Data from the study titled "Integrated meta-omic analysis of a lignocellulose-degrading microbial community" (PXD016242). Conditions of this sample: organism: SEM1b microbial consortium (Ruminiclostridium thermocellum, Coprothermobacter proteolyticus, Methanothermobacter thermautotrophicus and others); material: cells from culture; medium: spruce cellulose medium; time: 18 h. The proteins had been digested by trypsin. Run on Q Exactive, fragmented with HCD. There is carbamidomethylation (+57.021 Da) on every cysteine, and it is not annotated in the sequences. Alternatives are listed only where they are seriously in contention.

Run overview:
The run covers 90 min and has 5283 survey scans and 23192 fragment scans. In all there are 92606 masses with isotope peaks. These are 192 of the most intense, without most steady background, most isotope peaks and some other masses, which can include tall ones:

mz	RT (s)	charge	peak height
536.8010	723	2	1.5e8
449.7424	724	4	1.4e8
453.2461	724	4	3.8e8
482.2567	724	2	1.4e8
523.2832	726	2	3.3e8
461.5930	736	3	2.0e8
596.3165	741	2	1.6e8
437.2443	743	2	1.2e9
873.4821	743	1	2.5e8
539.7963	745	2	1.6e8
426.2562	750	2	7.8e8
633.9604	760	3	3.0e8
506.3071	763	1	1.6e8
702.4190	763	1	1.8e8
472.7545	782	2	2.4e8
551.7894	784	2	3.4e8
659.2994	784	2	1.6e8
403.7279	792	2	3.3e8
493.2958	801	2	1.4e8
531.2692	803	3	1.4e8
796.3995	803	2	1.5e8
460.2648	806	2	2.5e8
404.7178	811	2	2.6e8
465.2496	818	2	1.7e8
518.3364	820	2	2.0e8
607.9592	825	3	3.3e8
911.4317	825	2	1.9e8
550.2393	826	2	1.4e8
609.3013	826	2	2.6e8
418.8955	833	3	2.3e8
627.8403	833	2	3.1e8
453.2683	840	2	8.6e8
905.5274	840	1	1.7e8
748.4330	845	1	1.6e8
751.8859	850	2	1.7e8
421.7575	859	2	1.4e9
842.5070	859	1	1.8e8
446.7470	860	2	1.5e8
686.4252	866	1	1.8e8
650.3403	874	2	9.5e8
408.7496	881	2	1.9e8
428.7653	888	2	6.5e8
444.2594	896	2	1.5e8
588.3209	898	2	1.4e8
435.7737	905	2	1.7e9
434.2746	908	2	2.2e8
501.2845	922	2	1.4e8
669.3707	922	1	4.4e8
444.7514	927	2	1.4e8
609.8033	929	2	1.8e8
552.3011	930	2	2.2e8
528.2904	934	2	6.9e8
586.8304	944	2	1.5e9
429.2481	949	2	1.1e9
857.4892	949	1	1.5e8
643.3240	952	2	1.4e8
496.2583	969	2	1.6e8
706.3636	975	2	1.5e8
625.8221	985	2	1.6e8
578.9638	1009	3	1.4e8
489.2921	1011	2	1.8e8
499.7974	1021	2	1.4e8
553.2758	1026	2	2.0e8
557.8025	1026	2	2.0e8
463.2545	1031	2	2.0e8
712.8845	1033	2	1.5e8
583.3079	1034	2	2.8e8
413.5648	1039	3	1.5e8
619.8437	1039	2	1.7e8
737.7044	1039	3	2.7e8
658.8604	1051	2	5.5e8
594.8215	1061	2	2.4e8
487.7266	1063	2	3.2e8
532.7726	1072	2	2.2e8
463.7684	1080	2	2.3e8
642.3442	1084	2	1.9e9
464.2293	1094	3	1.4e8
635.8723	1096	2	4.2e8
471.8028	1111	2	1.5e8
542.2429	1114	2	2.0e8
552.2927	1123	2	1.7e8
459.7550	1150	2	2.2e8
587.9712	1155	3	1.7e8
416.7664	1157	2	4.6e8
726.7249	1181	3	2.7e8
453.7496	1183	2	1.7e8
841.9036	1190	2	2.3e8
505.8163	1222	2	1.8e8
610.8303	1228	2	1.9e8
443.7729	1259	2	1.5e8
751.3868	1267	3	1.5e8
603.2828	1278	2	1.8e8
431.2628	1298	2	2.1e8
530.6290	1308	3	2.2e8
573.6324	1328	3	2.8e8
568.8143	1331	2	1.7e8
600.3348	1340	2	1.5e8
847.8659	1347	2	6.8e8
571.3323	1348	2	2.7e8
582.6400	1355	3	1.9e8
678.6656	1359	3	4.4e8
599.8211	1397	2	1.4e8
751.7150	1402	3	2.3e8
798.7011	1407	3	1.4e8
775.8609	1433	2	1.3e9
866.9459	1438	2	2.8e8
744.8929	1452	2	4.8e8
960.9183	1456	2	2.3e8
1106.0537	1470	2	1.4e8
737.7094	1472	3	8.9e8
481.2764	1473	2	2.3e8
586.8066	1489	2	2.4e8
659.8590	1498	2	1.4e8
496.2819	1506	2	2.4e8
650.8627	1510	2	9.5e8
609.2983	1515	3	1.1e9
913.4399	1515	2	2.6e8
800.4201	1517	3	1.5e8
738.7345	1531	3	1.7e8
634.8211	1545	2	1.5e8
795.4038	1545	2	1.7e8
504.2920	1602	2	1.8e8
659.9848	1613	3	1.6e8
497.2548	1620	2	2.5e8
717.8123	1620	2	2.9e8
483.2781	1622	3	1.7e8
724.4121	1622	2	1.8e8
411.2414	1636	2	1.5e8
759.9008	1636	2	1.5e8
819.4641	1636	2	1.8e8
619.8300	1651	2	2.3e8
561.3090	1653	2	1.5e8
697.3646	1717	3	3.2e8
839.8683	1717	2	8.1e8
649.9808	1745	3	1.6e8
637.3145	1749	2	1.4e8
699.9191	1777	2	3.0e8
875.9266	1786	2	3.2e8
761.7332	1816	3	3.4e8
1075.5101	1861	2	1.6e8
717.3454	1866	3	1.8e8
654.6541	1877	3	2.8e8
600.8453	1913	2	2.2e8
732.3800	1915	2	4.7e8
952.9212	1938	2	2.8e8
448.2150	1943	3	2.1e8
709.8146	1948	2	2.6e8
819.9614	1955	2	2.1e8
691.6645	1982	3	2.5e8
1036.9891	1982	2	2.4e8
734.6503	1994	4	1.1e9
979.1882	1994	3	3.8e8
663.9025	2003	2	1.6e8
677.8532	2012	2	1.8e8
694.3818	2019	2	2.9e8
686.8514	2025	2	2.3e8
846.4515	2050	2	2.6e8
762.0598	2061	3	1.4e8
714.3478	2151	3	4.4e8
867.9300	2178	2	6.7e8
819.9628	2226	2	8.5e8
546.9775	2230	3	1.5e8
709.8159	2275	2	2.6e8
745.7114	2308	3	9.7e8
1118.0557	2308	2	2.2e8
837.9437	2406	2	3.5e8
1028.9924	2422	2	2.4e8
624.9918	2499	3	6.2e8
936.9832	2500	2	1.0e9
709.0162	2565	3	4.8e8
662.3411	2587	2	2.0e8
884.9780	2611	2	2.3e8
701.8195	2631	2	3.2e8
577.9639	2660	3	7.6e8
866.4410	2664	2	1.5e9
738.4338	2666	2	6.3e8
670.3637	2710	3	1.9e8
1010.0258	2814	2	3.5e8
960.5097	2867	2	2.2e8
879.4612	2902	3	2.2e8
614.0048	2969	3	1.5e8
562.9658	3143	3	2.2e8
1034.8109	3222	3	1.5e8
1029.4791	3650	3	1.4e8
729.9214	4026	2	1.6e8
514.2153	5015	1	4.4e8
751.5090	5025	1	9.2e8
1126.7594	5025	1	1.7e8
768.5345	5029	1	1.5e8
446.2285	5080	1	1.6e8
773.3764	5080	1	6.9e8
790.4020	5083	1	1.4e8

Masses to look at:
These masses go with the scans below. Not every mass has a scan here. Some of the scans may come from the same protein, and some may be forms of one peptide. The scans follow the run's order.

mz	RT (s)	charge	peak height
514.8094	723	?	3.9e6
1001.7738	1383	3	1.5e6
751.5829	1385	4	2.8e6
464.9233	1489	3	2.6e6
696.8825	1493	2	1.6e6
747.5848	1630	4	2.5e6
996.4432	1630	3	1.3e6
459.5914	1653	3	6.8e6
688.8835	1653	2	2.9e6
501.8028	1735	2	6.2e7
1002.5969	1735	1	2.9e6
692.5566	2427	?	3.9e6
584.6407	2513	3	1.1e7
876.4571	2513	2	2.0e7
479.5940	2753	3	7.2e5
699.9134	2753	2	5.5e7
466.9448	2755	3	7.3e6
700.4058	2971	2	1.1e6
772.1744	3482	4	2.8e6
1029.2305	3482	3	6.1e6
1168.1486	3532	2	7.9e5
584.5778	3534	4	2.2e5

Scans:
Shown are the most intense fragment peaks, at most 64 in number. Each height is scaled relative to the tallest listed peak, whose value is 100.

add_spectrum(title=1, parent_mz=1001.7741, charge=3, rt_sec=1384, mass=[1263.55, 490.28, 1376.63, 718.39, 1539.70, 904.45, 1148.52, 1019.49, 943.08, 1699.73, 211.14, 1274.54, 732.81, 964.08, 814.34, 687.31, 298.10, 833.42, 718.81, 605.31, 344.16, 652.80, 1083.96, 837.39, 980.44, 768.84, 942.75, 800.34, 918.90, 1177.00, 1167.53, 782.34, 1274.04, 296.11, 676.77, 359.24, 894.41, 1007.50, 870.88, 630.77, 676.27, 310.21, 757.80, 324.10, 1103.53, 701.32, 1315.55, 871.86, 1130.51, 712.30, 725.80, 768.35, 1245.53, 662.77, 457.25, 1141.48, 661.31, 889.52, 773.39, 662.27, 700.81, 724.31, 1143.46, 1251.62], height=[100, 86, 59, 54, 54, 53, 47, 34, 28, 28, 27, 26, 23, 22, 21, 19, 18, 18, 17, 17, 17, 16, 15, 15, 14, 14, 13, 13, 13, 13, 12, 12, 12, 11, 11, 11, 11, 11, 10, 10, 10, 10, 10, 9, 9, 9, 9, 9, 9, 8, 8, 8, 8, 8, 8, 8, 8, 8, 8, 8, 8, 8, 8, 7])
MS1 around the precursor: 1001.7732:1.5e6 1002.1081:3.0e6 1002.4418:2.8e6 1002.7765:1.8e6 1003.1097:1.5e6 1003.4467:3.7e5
Explained peaks: 359.24: y3 | 490.28: y4 | 605.31: y5 | 718.39: y6 | 833.42: y7 | 904.45: y8 | 1019.49: y9 | 1148.52: y10 | 1263.55: y11 | 1376.63: y12 | 1539.70: y13 | 1699.73: y14 | 918.90: y15++ | 1083.96: y18++ | 1141.48: y19++ | 1177.00: y20++ | 1245.53: y21++ | 1274.04: y22++ | 964.08: y25+++ | 211.14: b2 | 310.21: b3 | 457.25: b4 | 837.39: b8 | 894.41: b9 | 1007.50: b10 | 1167.53: b11 | 652.80: b12++ | 732.81: b13++ | 814.34: b14++ | 870.88: b15++ | 1143.46: b20++ | 1130.51: y10-H2O | 773.39: b8-CH4SO | 1103.53: b11-CH4SO | 980.44: parent-CH4SO+++ | 296.11: int CY-CO | 298.10: int CH | 324.10: int CY | 344.16: int PVM[Oxidation] | 1274.54: y22++ isotope
First choice: IPVM[Oxidation]GHADGICHCYIDEDADIDMAIR
Assignment confidence: near certain

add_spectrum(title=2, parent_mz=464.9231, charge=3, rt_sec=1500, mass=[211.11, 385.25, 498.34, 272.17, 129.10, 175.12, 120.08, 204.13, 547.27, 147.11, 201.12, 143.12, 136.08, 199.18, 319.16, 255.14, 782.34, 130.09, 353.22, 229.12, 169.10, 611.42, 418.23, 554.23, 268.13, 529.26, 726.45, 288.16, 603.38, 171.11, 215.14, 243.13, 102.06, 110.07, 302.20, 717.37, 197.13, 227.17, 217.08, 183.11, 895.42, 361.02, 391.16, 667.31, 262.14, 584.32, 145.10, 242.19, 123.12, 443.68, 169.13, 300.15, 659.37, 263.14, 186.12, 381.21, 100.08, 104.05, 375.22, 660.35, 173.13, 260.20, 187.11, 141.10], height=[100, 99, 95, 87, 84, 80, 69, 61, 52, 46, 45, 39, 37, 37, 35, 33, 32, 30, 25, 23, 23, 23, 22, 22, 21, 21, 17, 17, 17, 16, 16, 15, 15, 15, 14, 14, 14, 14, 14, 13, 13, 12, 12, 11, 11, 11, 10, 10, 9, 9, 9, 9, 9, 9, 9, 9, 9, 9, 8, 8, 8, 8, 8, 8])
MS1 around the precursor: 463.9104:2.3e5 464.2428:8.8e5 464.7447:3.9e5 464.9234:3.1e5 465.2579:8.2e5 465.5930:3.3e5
Explained peaks: 175.12: y1 | 272.17: y2 | 385.25: y3 | 498.34: y4 | 611.42: y5 | 726.45: y6 | 391.16: b3 | 554.23: b4 | 667.31: b5 | 782.34: b6 | 895.42: b7 | 255.14: y2-NH3 | 104.05: Imm-M | 136.08: Imm-Y
First choice: M[Oxidation]DKYIDLIIPR
Assignment confidence: near certain

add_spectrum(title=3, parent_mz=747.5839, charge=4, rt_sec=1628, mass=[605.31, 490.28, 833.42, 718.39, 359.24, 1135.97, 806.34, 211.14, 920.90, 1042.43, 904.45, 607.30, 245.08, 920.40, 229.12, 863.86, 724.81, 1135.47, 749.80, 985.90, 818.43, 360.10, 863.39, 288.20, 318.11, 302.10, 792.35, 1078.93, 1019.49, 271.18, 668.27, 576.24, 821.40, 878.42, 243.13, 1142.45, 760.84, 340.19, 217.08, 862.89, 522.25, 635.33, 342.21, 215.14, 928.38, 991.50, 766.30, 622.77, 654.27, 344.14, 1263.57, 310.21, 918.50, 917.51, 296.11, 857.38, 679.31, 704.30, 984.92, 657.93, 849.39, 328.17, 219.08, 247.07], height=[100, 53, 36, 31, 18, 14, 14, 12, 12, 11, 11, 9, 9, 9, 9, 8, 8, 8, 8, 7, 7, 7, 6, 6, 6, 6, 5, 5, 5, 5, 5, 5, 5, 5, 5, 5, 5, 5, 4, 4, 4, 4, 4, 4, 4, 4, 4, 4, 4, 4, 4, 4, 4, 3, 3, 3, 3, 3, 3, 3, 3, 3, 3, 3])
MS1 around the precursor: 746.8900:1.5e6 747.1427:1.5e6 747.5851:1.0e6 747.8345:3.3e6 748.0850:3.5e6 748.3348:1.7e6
Compared with scan 1, this peptide measures about 15.99 Da lighter. Shared peaks include scan 1's b3, y3, y4, y5, y6, y7, y8 and y9. Shifted by that mass, divided by the ion's charge: that scan's b8 to 821.40, b9 to 878.42, b10 to 991.50, b13++ to 724.81, b14++ to 806.34.
Explained peaks: 288.20: y2 | 359.24: y3 | 490.28: y4 | 605.31: y5 | 718.39: y6 | 833.42: y7 | 904.45: y8 | 1019.49: y9 | 211.14: b2 | 310.21: b3 | 635.33: b6 | 821.40: b8 | 878.42: b9 | 991.50: b10 | 724.81: b13++ | 806.34: b14++ | 862.89: b15++ | 920.40: b16++ | 984.92: b17++ | 1042.43: b18++ | 1135.47: b20++ | 271.18: y2-NH3 | 342.21: y3-NH3 | 217.08: int DE-CO | 219.08: int DM-CO | 229.12: int ID | 245.08: int DE | 247.07: int DM | 302.10: int DAD | 318.11: int DMA | 328.17: int PVM | 344.14: int DID | 360.10: int DED | 522.25: int PVMGH | 863.39: b15++ isotope | 920.90: b16++ isotope | 1135.97: b20++ isotope
First choice: IPVMGHADGICHCYIDEDADIDMAIR
Assignment confidence: near certain

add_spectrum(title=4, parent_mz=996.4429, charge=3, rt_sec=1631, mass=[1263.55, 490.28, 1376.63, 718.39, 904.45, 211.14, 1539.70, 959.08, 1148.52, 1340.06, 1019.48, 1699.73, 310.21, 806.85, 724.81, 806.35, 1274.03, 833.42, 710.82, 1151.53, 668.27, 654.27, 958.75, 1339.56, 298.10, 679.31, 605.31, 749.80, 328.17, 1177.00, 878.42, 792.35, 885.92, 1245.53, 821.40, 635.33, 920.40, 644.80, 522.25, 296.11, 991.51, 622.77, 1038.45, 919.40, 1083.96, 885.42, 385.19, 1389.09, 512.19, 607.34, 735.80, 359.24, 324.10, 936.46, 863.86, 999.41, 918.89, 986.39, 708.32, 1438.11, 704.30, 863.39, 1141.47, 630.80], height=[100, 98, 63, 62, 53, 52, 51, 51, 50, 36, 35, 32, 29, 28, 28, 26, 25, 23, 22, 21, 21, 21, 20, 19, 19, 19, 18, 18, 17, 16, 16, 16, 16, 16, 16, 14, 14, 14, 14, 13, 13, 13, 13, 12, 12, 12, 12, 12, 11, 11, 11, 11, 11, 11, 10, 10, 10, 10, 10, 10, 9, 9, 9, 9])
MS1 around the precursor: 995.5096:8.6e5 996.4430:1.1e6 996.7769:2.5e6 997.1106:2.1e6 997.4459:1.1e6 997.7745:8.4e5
Same neutral mass as scan 3, in a different charge state and at about the same time. Shared peaks include scan 3's b16++, y3, y4, y5, y6, y7, y8 and y9.
Explained peaks: 359.24: y3 | 490.28: y4 | 605.31: y5 | 718.39: y6 | 833.42: y7 | 904.45: y8 | 1019.48: y9 | 1148.52: y10 | 1263.55: y11 | 1376.63: y12 | 1539.70: y13 | 1699.73: y14 | 918.89: y15++ | 1083.96: y18++ | 1141.47: y19++ | 1177.00: y20++ | 1245.53: y21++ | 1274.03: y22++ | 1339.56: y23++ | 1389.09: y24++ | 958.75: y25+++ | 211.14: b2 | 310.21: b3 | 635.33: b6 | 821.40: b8 | 878.42: b9 | 1151.53: b11 | 644.80: b12++ | 724.81: b13++ | 806.35: b14++ | 920.40: b16++ | 607.34: a6 | 296.11: int CY-CO | 298.10: int CH | 324.10: int CY | 328.17: int PVM | 385.19: int PVMG | 522.25: int PVMGH | 806.85: b14++ isotope | 919.40: y15++ isotope | 959.08: y25+++ isotope | 1340.06: y23++ isotope
First choice: IPVMGHADGICHCYIDEDADIDMAIR
Assignment confidence: near certain

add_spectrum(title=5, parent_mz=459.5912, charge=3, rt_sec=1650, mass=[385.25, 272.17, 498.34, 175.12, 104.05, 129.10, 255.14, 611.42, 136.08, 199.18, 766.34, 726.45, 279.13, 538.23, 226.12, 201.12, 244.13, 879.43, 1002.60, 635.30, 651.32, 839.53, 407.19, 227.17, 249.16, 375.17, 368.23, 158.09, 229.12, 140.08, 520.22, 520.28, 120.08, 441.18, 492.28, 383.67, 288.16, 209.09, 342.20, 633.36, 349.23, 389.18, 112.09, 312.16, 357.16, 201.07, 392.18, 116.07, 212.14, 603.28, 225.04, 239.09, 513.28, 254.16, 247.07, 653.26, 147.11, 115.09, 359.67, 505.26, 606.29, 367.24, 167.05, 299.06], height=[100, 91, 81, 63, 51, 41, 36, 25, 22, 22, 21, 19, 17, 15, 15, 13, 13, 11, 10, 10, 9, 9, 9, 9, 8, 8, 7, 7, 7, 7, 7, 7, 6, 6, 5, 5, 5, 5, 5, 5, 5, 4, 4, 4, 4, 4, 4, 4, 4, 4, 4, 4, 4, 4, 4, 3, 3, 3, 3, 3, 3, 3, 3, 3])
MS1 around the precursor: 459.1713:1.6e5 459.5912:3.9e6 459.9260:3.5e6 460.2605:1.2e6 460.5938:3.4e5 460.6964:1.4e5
Relative to scan 2, this peptide measures about 16.00 Da lighter. Recurring here: that scan's y1, y2, y3, y4, y5 and y6. Shifted by that mass: scan 2's b3 to 375.17, b4 to 538.23, b5 to 651.32, b6 to 766.34, b7 to 879.43.
Explained peaks: 175.12: y1 | 272.17: y2 | 385.25: y3 | 498.34: y4 | 611.42: y5 | 726.45: y6 | 839.53: y7 | 1002.60: y8 | 247.07: b2 | 375.17: b3 | 538.23: b4 | 651.32: b5 | 766.34: b6 | 383.67: b6++ | 879.43: b7 | 158.09: y1-NH3 | 254.16: y2-H2O | 255.14: y2-NH3 | 367.24: y3-H2O | 368.23: y3-NH3 | 357.16: b3-H2O | 520.22: b4-H2O | 199.18: int LI-CO | 201.12: int ID-CO | 227.17: int LI | 229.12: int ID | 244.13: int DK | 342.20: int IDL | 392.18: int YID | 407.19: int DKY | 505.26: int YIDL | 520.28: int DKYI | 104.05: Imm-M | 112.09: Imm-R-NH3 | 136.08: Imm-Y
First choice: MDKYIDLIIPR
Assignment confidence: near certain

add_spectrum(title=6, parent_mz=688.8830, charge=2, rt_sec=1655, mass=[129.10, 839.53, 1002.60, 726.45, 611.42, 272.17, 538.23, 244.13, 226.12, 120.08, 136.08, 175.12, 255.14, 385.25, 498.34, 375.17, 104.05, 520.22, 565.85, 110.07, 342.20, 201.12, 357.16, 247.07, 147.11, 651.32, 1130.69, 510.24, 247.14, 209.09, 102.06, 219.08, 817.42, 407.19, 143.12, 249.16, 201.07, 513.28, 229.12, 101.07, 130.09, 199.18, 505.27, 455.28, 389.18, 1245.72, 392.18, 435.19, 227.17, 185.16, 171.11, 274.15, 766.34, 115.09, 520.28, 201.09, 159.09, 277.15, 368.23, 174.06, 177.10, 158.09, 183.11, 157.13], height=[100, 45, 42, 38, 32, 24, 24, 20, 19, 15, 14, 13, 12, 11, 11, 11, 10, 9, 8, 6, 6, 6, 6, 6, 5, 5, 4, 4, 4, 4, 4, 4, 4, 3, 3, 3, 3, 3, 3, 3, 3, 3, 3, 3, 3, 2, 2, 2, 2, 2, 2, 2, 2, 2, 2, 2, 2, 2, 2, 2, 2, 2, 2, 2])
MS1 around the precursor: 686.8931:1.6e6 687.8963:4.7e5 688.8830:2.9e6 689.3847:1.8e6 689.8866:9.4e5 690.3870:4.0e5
Same neutral mass as scan 5, at another charge and at about the same time. Recurring here: scan 5's y1, y2, y3, y4, y5, y6, y7 and y8.
Explained peaks: 175.12: y1 | 272.17: y2 | 385.25: y3 | 498.34: y4 | 611.42: y5 | 726.45: y6 | 839.53: y7 | 1002.60: y8 | 1130.69: y9 | 565.85: y9++ | 1245.72: y10 | 247.07: b2 | 375.17: b3 | 538.23: b4 | 651.32: b5 | 766.34: b6 | 158.09: y1-NH3 | 255.14: y2-NH3 | 368.23: y3-NH3 | 357.16: b3-H2O | 520.22: b4-H2O | 219.08: a2 | 510.24: a4 | 199.18: int LI-CO | 201.12: int ID-CO | 227.17: int LI | 229.12: int ID | 244.13: int DK | 249.16: int YI-CO | 277.15: int YI | 342.20: int IDL | 392.18: int YID | 407.19: int DKY | 455.28: int IDLI | 505.27: int YIDL | 520.28: int DKYI | 104.05: Imm-M | 136.08: Imm-Y
First choice: MDKYIDLIIPR
Assignment confidence: near certain

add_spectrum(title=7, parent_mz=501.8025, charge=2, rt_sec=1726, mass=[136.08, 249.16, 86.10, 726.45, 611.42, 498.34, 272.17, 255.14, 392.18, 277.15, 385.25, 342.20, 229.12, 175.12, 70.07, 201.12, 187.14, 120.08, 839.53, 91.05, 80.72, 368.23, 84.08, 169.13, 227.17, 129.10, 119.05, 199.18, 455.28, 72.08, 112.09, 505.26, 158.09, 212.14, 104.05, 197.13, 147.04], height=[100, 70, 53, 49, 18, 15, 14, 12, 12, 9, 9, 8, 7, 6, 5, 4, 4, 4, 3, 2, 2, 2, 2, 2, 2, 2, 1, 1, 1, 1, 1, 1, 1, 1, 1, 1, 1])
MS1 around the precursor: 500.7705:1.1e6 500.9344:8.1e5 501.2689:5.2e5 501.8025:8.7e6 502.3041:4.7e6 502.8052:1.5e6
Relative to scan 6, this peptide measures about 374.16 Da lighter. The peaks in common include scan 6's y1, y2, y3, y4, y5, y6 and y7. Moved by the same mass: scan 6's b5 to 277.15 (b2 here), b6 to 392.18 (b3 here).
Explained peaks: 175.12: y1 | 272.17: y2 | 385.25: y3 | 498.34: y4 | 611.42: y5 | 726.45: y6 | 839.53: y7 | 277.15: b2 | 392.18: b3 | 505.26: b4 | 158.09: y1-NH3 | 255.14: y2-NH3 | 368.23: y3-NH3 | 249.16: a2 | 199.18: int LI-CO | 201.12: int ID-CO | 227.17: int LI | 229.12: int ID | 342.20: int IDL | 455.28: int IDLI | 70.07: Imm-P | 86.10: Imm-L/I | 112.09: Imm-R-NH3 | 136.08: Imm-Y
First choice: YIDLIIPR
Assignment confidence: near certain

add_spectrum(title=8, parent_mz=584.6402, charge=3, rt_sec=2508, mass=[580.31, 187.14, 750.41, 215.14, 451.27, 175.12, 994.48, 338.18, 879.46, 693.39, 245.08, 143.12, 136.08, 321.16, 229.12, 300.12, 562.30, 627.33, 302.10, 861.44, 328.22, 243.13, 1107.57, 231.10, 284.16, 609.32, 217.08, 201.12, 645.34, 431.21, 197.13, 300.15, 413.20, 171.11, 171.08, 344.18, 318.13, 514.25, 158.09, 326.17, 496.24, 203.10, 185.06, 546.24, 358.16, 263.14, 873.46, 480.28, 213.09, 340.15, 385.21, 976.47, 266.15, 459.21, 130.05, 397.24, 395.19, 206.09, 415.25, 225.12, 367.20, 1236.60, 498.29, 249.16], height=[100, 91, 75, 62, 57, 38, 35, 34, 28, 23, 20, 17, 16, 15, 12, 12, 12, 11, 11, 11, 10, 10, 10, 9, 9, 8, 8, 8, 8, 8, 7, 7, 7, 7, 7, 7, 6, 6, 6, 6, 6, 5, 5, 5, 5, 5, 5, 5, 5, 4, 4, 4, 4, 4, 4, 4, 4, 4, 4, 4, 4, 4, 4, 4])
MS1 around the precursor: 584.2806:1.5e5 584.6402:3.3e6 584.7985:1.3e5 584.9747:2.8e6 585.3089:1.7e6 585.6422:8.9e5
Explained peaks: 175.12: y1 | 338.18: y2 | 451.27: y3 | 580.31: y4 | 693.39: y5 | 750.41: y6 | 879.46: y7 | 994.48: y8 | 1107.57: y9 | 1236.60: y10 | 215.14: b2 | 328.22: b3 | 415.25: b4 | 645.34: b6 | 873.46: b8 | 158.09: y1-NH3 | 321.16: y2-NH3 | 562.30: y4-H2O | 367.20: y6-NH3++ | 861.44: y7-H2O | 976.47: y8-H2O | 197.13: b2-H2O | 397.24: b4-H2O | 498.29: b5-H2O | 627.33: b6-H2O | 187.14: a2 | 143.12: int GL-CO | 171.11: int GL | 201.12: int LS | 203.10: int TE-CO | 213.09: int TE-H2O | 217.08: int DE-CO | 225.12: int EL-H2O | 229.12: int LD | 231.10: int TE | 243.13: int EL | 245.08: int DE | 300.12: int STE-H2O | 300.15: int EGL | 302.10: int DEG | 318.13: int STE | 326.17: int TEL-H2O | 340.15: int ELD-H2O | 344.18: int TEL | 358.16: int ELD | 431.21: int LSTE | 459.21: int TELD | 136.08: Imm-Y
First choice: TLLSTELDEGLELYR
Assignment confidence: near certain

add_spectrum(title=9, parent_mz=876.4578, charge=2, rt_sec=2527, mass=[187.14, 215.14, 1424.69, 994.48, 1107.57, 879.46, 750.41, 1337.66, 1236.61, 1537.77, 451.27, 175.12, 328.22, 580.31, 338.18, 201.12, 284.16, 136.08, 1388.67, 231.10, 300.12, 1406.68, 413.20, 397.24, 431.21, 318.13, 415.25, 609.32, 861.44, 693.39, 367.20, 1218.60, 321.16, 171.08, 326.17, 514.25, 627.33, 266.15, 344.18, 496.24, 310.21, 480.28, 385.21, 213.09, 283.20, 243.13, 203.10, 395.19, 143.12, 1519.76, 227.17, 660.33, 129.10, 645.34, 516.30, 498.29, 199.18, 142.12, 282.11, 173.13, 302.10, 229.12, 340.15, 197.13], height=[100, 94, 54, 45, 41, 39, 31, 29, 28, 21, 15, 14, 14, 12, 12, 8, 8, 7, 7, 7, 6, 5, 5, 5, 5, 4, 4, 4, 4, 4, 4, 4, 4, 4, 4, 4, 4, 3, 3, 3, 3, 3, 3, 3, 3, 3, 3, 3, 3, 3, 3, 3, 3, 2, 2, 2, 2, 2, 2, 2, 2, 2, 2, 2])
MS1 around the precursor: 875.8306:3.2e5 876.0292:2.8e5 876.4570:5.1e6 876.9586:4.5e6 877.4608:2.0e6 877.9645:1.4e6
The same neutral mass as scan 8, in a different charge state and at about the same time. The peaks in common include that scan's y3, y4, y5, y6, y7, y8, y9 and y10.
Explained peaks: 175.12: y1 | 338.18: y2 | 451.27: y3 | 580.31: y4 | 693.39: y5 | 750.41: y6 | 879.46: y7 | 994.48: y8 | 1107.57: y9 | 1236.61: y10 | 1337.66: y11 | 1424.69: y12 | 1537.77: y13 | 215.14: b2 | 328.22: b3 | 415.25: b4 | 516.30: b5 | 645.34: b6 | 321.16: y2-NH3 | 861.44: y7-H2O | 1218.60: y10-H2O | 660.33: y11-H2O++ | 1406.68: y12-H2O | 1519.76: y13-H2O | 197.13: b2-H2O | 310.21: b3-H2O | 397.24: b4-H2O | 498.29: b5-H2O | 627.33: b6-H2O | 187.14: a2 | 173.13: int LS-CO | 199.18: int LL-CO | 201.12: int LS | 203.10: int TE-CO | 213.09: int TE-H2O | 227.17: int LL | 229.12: int LD | 231.10: int TE | 243.13: int EL | 300.12: int STE-H2O | 302.10: int DEG | 318.13: int STE | 326.17: int TEL-H2O | 344.18: int TEL | 431.21: int LSTE | 136.08: Imm-Y
First choice: TLLSTELDEGLELYR
Assignment confidence: near certain

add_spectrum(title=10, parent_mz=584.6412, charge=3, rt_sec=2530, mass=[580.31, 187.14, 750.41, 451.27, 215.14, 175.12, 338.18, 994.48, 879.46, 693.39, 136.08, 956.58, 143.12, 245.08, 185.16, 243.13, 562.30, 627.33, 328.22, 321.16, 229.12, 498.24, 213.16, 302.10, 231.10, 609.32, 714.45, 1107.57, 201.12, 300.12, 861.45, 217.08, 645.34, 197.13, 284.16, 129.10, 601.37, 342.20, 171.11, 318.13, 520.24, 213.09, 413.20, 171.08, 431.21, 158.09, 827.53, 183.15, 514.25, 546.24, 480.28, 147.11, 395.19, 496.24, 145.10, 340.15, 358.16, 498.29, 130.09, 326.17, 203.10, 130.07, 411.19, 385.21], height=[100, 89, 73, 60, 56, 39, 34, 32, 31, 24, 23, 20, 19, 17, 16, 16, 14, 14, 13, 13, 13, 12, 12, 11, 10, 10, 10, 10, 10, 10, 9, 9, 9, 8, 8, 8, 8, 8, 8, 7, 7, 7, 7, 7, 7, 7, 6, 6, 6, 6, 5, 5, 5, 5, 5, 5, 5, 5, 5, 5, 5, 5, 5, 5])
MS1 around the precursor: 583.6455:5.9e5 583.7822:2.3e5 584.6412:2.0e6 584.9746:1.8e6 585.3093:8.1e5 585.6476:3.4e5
The same neutral mass as scan 9, in a different charge state and at about the same time. Recurring here: scan 9's y2, y3, y4, y5, y6, y7, y8 and y9.
Explained peaks: 175.12: y1 | 338.18: y2 | 451.27: y3 | 580.31: y4 | 693.39: y5 | 750.41: y6 | 879.46: y7 | 994.48: y8 | 1107.57: y9 | 215.14: b2 | 328.22: b3 | 645.34: b6 | 158.09: y1-NH3 | 321.16: y2-NH3 | 562.30: y4-H2O | 861.45: y7-H2O | 197.13: b2-H2O | 498.29: b5-H2O | 627.33: b6-H2O | 187.14: a2 | 143.12: int GL-CO | 171.11: int GL | 201.12: int LS | 203.10: int TE-CO | 213.09: int TE-H2O | 217.08: int DE-CO | 229.12: int LD | 231.10: int TE | 243.13: int EL | 245.08: int DE | 300.12: int STE-H2O | 302.10: int DEG | 318.13: int STE | 340.15: int ELD-H2O | 358.16: int ELD | 431.21: int LSTE | 136.08: Imm-Y
First choice: TLLSTELDEGLELYR
Assignment confidence: near certain

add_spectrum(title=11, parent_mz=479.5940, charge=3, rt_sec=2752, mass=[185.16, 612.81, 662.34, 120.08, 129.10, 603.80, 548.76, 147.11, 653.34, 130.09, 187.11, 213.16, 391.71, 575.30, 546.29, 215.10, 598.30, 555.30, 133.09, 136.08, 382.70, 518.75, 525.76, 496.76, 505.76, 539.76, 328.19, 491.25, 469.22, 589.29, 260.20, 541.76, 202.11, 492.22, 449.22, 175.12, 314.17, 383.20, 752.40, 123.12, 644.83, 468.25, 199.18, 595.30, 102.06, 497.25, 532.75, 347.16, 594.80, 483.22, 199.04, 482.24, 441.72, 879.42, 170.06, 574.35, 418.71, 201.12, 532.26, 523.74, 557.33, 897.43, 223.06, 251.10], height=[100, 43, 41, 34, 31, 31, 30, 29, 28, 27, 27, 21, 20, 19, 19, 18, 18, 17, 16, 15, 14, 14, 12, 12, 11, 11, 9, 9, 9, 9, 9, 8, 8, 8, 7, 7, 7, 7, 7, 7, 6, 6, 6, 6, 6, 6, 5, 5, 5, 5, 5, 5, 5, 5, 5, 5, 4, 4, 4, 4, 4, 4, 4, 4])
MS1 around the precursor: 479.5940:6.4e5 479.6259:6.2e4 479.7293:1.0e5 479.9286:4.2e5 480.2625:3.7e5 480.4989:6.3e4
Explained peaks: 147.11: y1 | 260.20: y2 | 574.35: y5 | 897.43: y8 | 449.22: y8++ | 505.76: y9++ | 555.30: y10++ | 612.81: y11++ | 662.34: y12++ | 213.16: b2 | 328.19: b3 | 129.10: y1-H2O | 130.09: y1-NH3 | 557.33: y5-NH3 | 879.42: y8-H2O | 496.76: y9-H2O++ | 497.25: y9-NH3++ | 546.29: y10-H2O++ | 603.80: y11-H2O++ | 653.34: y12-H2O++ | 185.16: a2 | 187.11: int VD-CO | 201.12: int SL | 215.10: int VD | 314.17: int VDV
First choice: IVDVIDGINSLIK + a calcium ion in place of two protons (+37.947 Da) (site open)
Assignment confidence: very likely

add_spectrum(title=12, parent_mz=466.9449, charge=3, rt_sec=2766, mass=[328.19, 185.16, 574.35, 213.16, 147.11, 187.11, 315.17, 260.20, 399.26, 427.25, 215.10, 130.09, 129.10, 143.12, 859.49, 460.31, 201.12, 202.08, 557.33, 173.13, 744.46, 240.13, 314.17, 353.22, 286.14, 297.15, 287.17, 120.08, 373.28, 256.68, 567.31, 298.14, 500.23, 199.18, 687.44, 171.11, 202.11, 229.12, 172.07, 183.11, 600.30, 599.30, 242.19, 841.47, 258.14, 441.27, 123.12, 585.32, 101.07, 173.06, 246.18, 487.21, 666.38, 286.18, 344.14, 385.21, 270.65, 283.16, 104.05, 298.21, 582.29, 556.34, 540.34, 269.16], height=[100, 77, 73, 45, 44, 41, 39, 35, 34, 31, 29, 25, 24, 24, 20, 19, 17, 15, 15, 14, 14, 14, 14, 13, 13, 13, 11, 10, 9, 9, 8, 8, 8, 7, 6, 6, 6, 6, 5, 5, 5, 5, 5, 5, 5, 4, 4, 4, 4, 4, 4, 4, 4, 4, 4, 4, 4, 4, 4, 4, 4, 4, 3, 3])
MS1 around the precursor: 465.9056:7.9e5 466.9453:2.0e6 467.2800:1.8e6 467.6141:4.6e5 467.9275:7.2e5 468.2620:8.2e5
Compared with scan 11, this peptide measures about 37.95 Da lighter. Shared peaks include that scan's b2, b3, y1, y2 and y5. Moved by the same mass: scan 11's y8 to 859.49.
Explained peaks: 147.11: y1 | 260.20: y2 | 373.28: y3 | 460.31: y4 | 574.35: y5 | 687.44: y6 | 744.46: y7 | 859.49: y8 | 213.16: b2 | 328.19: b3 | 427.25: b4 | 540.34: b5 | 129.10: y1-H2O | 130.09: y1-NH3 | 242.19: y2-H2O | 556.34: y5-H2O | 557.33: y5-NH3 | 841.47: y8-H2O | 585.32: y11-NH3++ | 185.16: a2 | 399.26: a4 | 143.12: int GI-CO | 171.11: int GI | 173.06: int DG | 173.13: int SL-CO | 183.11: int SL-H2O | 187.11: int VD-CO | 201.12: int SL | 202.08: int NS | 215.10: int VD | 229.12: int ID | 286.14: int IDG | 297.15: int INS-H2O | 314.17: int VDV | 315.17: int INS | 385.21: int VIDG
First choice: IVDVIDGINSLIK
Assignment confidence: near certain

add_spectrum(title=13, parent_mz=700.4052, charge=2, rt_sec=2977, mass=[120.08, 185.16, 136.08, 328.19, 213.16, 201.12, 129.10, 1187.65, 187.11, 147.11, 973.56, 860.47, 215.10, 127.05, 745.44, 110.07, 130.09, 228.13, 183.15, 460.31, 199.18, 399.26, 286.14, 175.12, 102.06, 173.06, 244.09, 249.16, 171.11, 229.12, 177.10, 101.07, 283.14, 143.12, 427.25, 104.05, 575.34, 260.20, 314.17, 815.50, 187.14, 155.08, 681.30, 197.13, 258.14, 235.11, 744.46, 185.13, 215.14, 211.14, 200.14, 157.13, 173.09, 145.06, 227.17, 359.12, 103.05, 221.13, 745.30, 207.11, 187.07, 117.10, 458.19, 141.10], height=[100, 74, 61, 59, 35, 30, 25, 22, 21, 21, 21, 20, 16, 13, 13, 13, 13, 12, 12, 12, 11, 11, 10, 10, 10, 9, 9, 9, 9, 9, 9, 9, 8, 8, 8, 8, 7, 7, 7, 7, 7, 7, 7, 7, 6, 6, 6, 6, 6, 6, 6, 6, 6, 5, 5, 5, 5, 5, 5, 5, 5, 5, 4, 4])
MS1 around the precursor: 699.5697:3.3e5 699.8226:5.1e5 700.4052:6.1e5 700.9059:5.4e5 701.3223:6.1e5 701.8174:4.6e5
Against scan 12, this peptide measures about 0.98 Da heavier. Recurring here: scan 12's b2, b3, b4, y1, y2 and y4. Moved by the same mass: scan 12's y5 to 575.34, y7 to 745.44, y8 to 860.47.
Explained peaks: 147.11: y1 | 260.20: y2 | 460.31: y4 | 575.34: y5 | 745.44: y7 | 860.47: y8 | 973.56: y9 | 1187.65: y11 | 213.16: b2 | 328.19: b3 | 427.25: b4 | 129.10: y1-H2O | 130.09: y1-NH3 | 185.16: a2 | 399.26: a4 | 286.14: int IDG | 314.17: int VDV
First choice: IVDVIDGIN[Deamidated]SLIK
Assignment confidence: near certain

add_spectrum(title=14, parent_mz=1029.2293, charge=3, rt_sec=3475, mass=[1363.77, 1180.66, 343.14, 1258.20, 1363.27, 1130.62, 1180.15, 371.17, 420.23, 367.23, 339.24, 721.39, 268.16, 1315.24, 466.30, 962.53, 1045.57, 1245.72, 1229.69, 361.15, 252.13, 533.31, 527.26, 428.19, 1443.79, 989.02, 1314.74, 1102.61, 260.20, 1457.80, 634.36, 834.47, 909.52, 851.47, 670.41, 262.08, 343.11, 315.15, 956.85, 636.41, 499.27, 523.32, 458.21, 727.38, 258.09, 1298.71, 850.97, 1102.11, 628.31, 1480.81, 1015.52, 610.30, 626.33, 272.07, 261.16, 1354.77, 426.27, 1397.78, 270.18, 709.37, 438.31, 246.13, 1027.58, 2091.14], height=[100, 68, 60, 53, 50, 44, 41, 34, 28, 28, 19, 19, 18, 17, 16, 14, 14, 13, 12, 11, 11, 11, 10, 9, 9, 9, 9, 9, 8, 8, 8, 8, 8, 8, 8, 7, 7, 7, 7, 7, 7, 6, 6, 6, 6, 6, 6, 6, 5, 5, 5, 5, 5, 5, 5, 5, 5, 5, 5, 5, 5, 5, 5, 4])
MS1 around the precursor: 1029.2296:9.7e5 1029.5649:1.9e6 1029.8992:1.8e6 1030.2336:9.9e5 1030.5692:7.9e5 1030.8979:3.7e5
Explained peaks: 260.20: y2 | 420.23: y3 | 533.31: y4 | 634.36: y5 | 721.39: y6 | 834.47: y7 | 962.53: y8 | 1245.72: y11 | 1457.80: y13 | 850.97: y15++ | 989.02: y17++ | 1045.57: y18++ | 1102.11: y19++ | 1130.62: y20++ | 1180.15: y21++ | 1229.69: y22++ | 1258.20: y23++ | 1314.74: y24++ | 1363.27: y25++ | 361.15: b3 | 458.21: b4 | 628.31: b6 | 727.38: b7 | 1354.77: y25-NH3++ | 343.14: b3-H2O | 610.30: b6-H2O | 709.37: b7-H2O | 258.09: int CP | 261.16: int IF | 262.08: int TC | 268.16: int PIG | 270.18: int IGV | 367.23: int PIGV | 371.17: int CPI | 428.19: int CPIG | 466.30: int PIGVV | 523.32: int PIGVVG | 851.47: y15++ isotope | 1102.61: y19++ isotope | 1180.66: y21++ isotope | 1315.24: y24++ isotope | 1363.77: y25++ isotope
First choice: VTCPIGVVGIIFESRPDALVQISTLCLK
Assignment confidence: near certain

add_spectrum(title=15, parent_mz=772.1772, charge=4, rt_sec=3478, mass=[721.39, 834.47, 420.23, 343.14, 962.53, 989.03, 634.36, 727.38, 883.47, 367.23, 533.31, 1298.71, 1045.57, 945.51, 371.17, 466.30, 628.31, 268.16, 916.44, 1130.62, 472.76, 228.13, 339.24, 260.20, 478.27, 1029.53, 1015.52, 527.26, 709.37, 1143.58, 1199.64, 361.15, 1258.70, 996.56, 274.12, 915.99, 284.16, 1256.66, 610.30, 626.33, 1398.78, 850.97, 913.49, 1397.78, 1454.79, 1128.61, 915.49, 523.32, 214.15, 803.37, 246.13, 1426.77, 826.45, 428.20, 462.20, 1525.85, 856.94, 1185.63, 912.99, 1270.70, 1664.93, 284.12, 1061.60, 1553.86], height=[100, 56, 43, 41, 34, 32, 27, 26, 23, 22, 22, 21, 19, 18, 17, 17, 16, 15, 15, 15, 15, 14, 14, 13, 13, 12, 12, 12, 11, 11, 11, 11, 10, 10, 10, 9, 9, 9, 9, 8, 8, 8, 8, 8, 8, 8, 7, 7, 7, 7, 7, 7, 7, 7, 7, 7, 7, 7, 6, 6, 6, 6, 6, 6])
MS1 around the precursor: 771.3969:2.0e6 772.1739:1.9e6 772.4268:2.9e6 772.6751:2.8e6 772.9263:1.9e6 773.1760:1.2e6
The same neutral mass as scan 14, at another charge and at about the same time. Recurring here: scan 14's y5, y6, y7, y8, y15++, y17++, y18++ and y20++.
Explained peaks: 260.20: y2 | 420.23: y3 | 533.31: y4 | 634.36: y5 | 721.39: y6 | 834.47: y7 | 962.53: y8 | 1061.60: y9 | 850.97: y15++ | 915.49: y16++ | 989.03: y17++ | 1045.57: y18++ | 1130.62: y20++ | 361.15: b3 | 628.31: b6 | 727.38: b7 | 826.45: b8 | 883.47: b9 | 996.56: b10 | 945.51: y8-NH3 | 472.76: y8-H2O++ | 343.14: b3-H2O | 610.30: b6-H2O | 709.37: b7-H2O | 228.13: int VQ | 246.13: int LC-CO | 268.16: int PIG | 274.12: int LC | 284.12: int PDA | 367.23: int PIGV | 371.17: int CPI | 428.20: int CPIG | 462.20: int STLC | 466.30: int PIGVV | 523.32: int PIGVVG | 915.99: y16++ isotope
First choice: VTCPIGVVGIIFESRPDALVQISTLCLK
Assignment confidence: near certain

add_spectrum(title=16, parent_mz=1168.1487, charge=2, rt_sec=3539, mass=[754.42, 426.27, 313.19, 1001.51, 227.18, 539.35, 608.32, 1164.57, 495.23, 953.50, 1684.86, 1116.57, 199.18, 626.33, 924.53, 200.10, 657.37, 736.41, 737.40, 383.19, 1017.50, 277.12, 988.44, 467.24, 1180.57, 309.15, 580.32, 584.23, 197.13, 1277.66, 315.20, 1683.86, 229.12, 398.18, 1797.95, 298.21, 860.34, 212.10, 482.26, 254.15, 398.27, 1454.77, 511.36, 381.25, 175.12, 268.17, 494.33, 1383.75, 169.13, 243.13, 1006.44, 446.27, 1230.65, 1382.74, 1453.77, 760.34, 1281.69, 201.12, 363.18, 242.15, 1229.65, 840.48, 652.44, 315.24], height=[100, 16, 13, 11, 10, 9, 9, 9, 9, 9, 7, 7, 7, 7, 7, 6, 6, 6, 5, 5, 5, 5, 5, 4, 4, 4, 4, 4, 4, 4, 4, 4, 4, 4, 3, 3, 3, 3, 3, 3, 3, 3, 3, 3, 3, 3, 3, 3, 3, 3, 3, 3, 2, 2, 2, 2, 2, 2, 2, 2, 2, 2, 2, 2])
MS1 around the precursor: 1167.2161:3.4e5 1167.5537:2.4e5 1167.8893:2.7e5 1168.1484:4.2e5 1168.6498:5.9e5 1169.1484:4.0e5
Explained peaks: 446.27: y3 | 657.37: y5 | 754.42: y6 | 924.53: y8 | 1281.69: y11 | 1382.74: y12 | 1453.77: y13 | 1683.86: y15 | 227.18: b2 | 298.21: b3 | 426.27: b4 | 539.35: b5 | 652.44: b6 | 737.40: y6-NH3 | 199.18: a2 | 398.27: a4 | 511.36: a5 | 200.10: int AQ | 201.12: int EV-CO | 212.10: int PN | 229.12: int EV | 242.15: int QI | 268.17: int GIP | 309.15: int PPN | 313.19: int LAQ | 398.18: int PNW | 495.23: int PPNW | 608.32: int PPNWI | 1383.75: y12 isotope | 1454.77: y13 isotope
First choice: ILAQIITEATEEVGIPPNWIK
Assignment confidence: near certain

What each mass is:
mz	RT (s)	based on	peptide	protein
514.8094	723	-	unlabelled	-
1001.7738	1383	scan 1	IPVM[Oxidation]GHADGICHCYIDEDADIDMAIR	proA
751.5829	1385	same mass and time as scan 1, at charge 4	IPVM[Oxidation]GHADGICHCYIDEDADIDMAIR	proA
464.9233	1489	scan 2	M[Oxidation]DKYIDLIIPR	proA
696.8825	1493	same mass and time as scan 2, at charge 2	M[Oxidation]DKYIDLIIPR	proA
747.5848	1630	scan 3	IPVMGHADGICHCYIDEDADIDMAIR	proA
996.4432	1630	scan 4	IPVMGHADGICHCYIDEDADIDMAIR	proA
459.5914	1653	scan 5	MDKYIDLIIPR	proA
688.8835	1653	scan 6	MDKYIDLIIPR	proA
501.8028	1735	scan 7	YIDLIIPR	proA
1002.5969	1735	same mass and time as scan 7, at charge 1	YIDLIIPR	proA
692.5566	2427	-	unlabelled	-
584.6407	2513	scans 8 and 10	TLLSTELDEGLELYR	proA
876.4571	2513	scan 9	TLLSTELDEGLELYR	proA
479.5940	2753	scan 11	IVDVIDGINSLIK with a calcium ion in place of two protons (+37.947 Da) (unlocalised)	proA
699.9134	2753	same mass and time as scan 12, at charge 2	IVDVIDGINSLIK	proA
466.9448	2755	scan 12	IVDVIDGINSLIK	proA
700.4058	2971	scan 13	IVDVIDGIN[Deamidated]SLIK	proA
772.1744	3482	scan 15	VTCPIGVVGIIFESRPDALVQISTLCLK	proA
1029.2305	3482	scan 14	VTCPIGVVGIIFESRPDALVQISTLCLK	proA
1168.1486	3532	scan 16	ILAQIITEATEEVGIPPNWIK	proA
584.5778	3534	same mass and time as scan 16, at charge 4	ILAQIITEATEEVGIPPNWIK	proA

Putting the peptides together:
- Scans 1, 2, 3, 4, 5, 6, 7, 8, 9, 10, 11, 12, 13, 14, 15 and 16: 7 peptides of Gamma-glutamyl phosphate reductase (proA, A3DC22, Acetivibrio thermocellus). These scans cover residues 74-86, 94-136, 155-175, 189-199 and 214-239 of its 431 residues.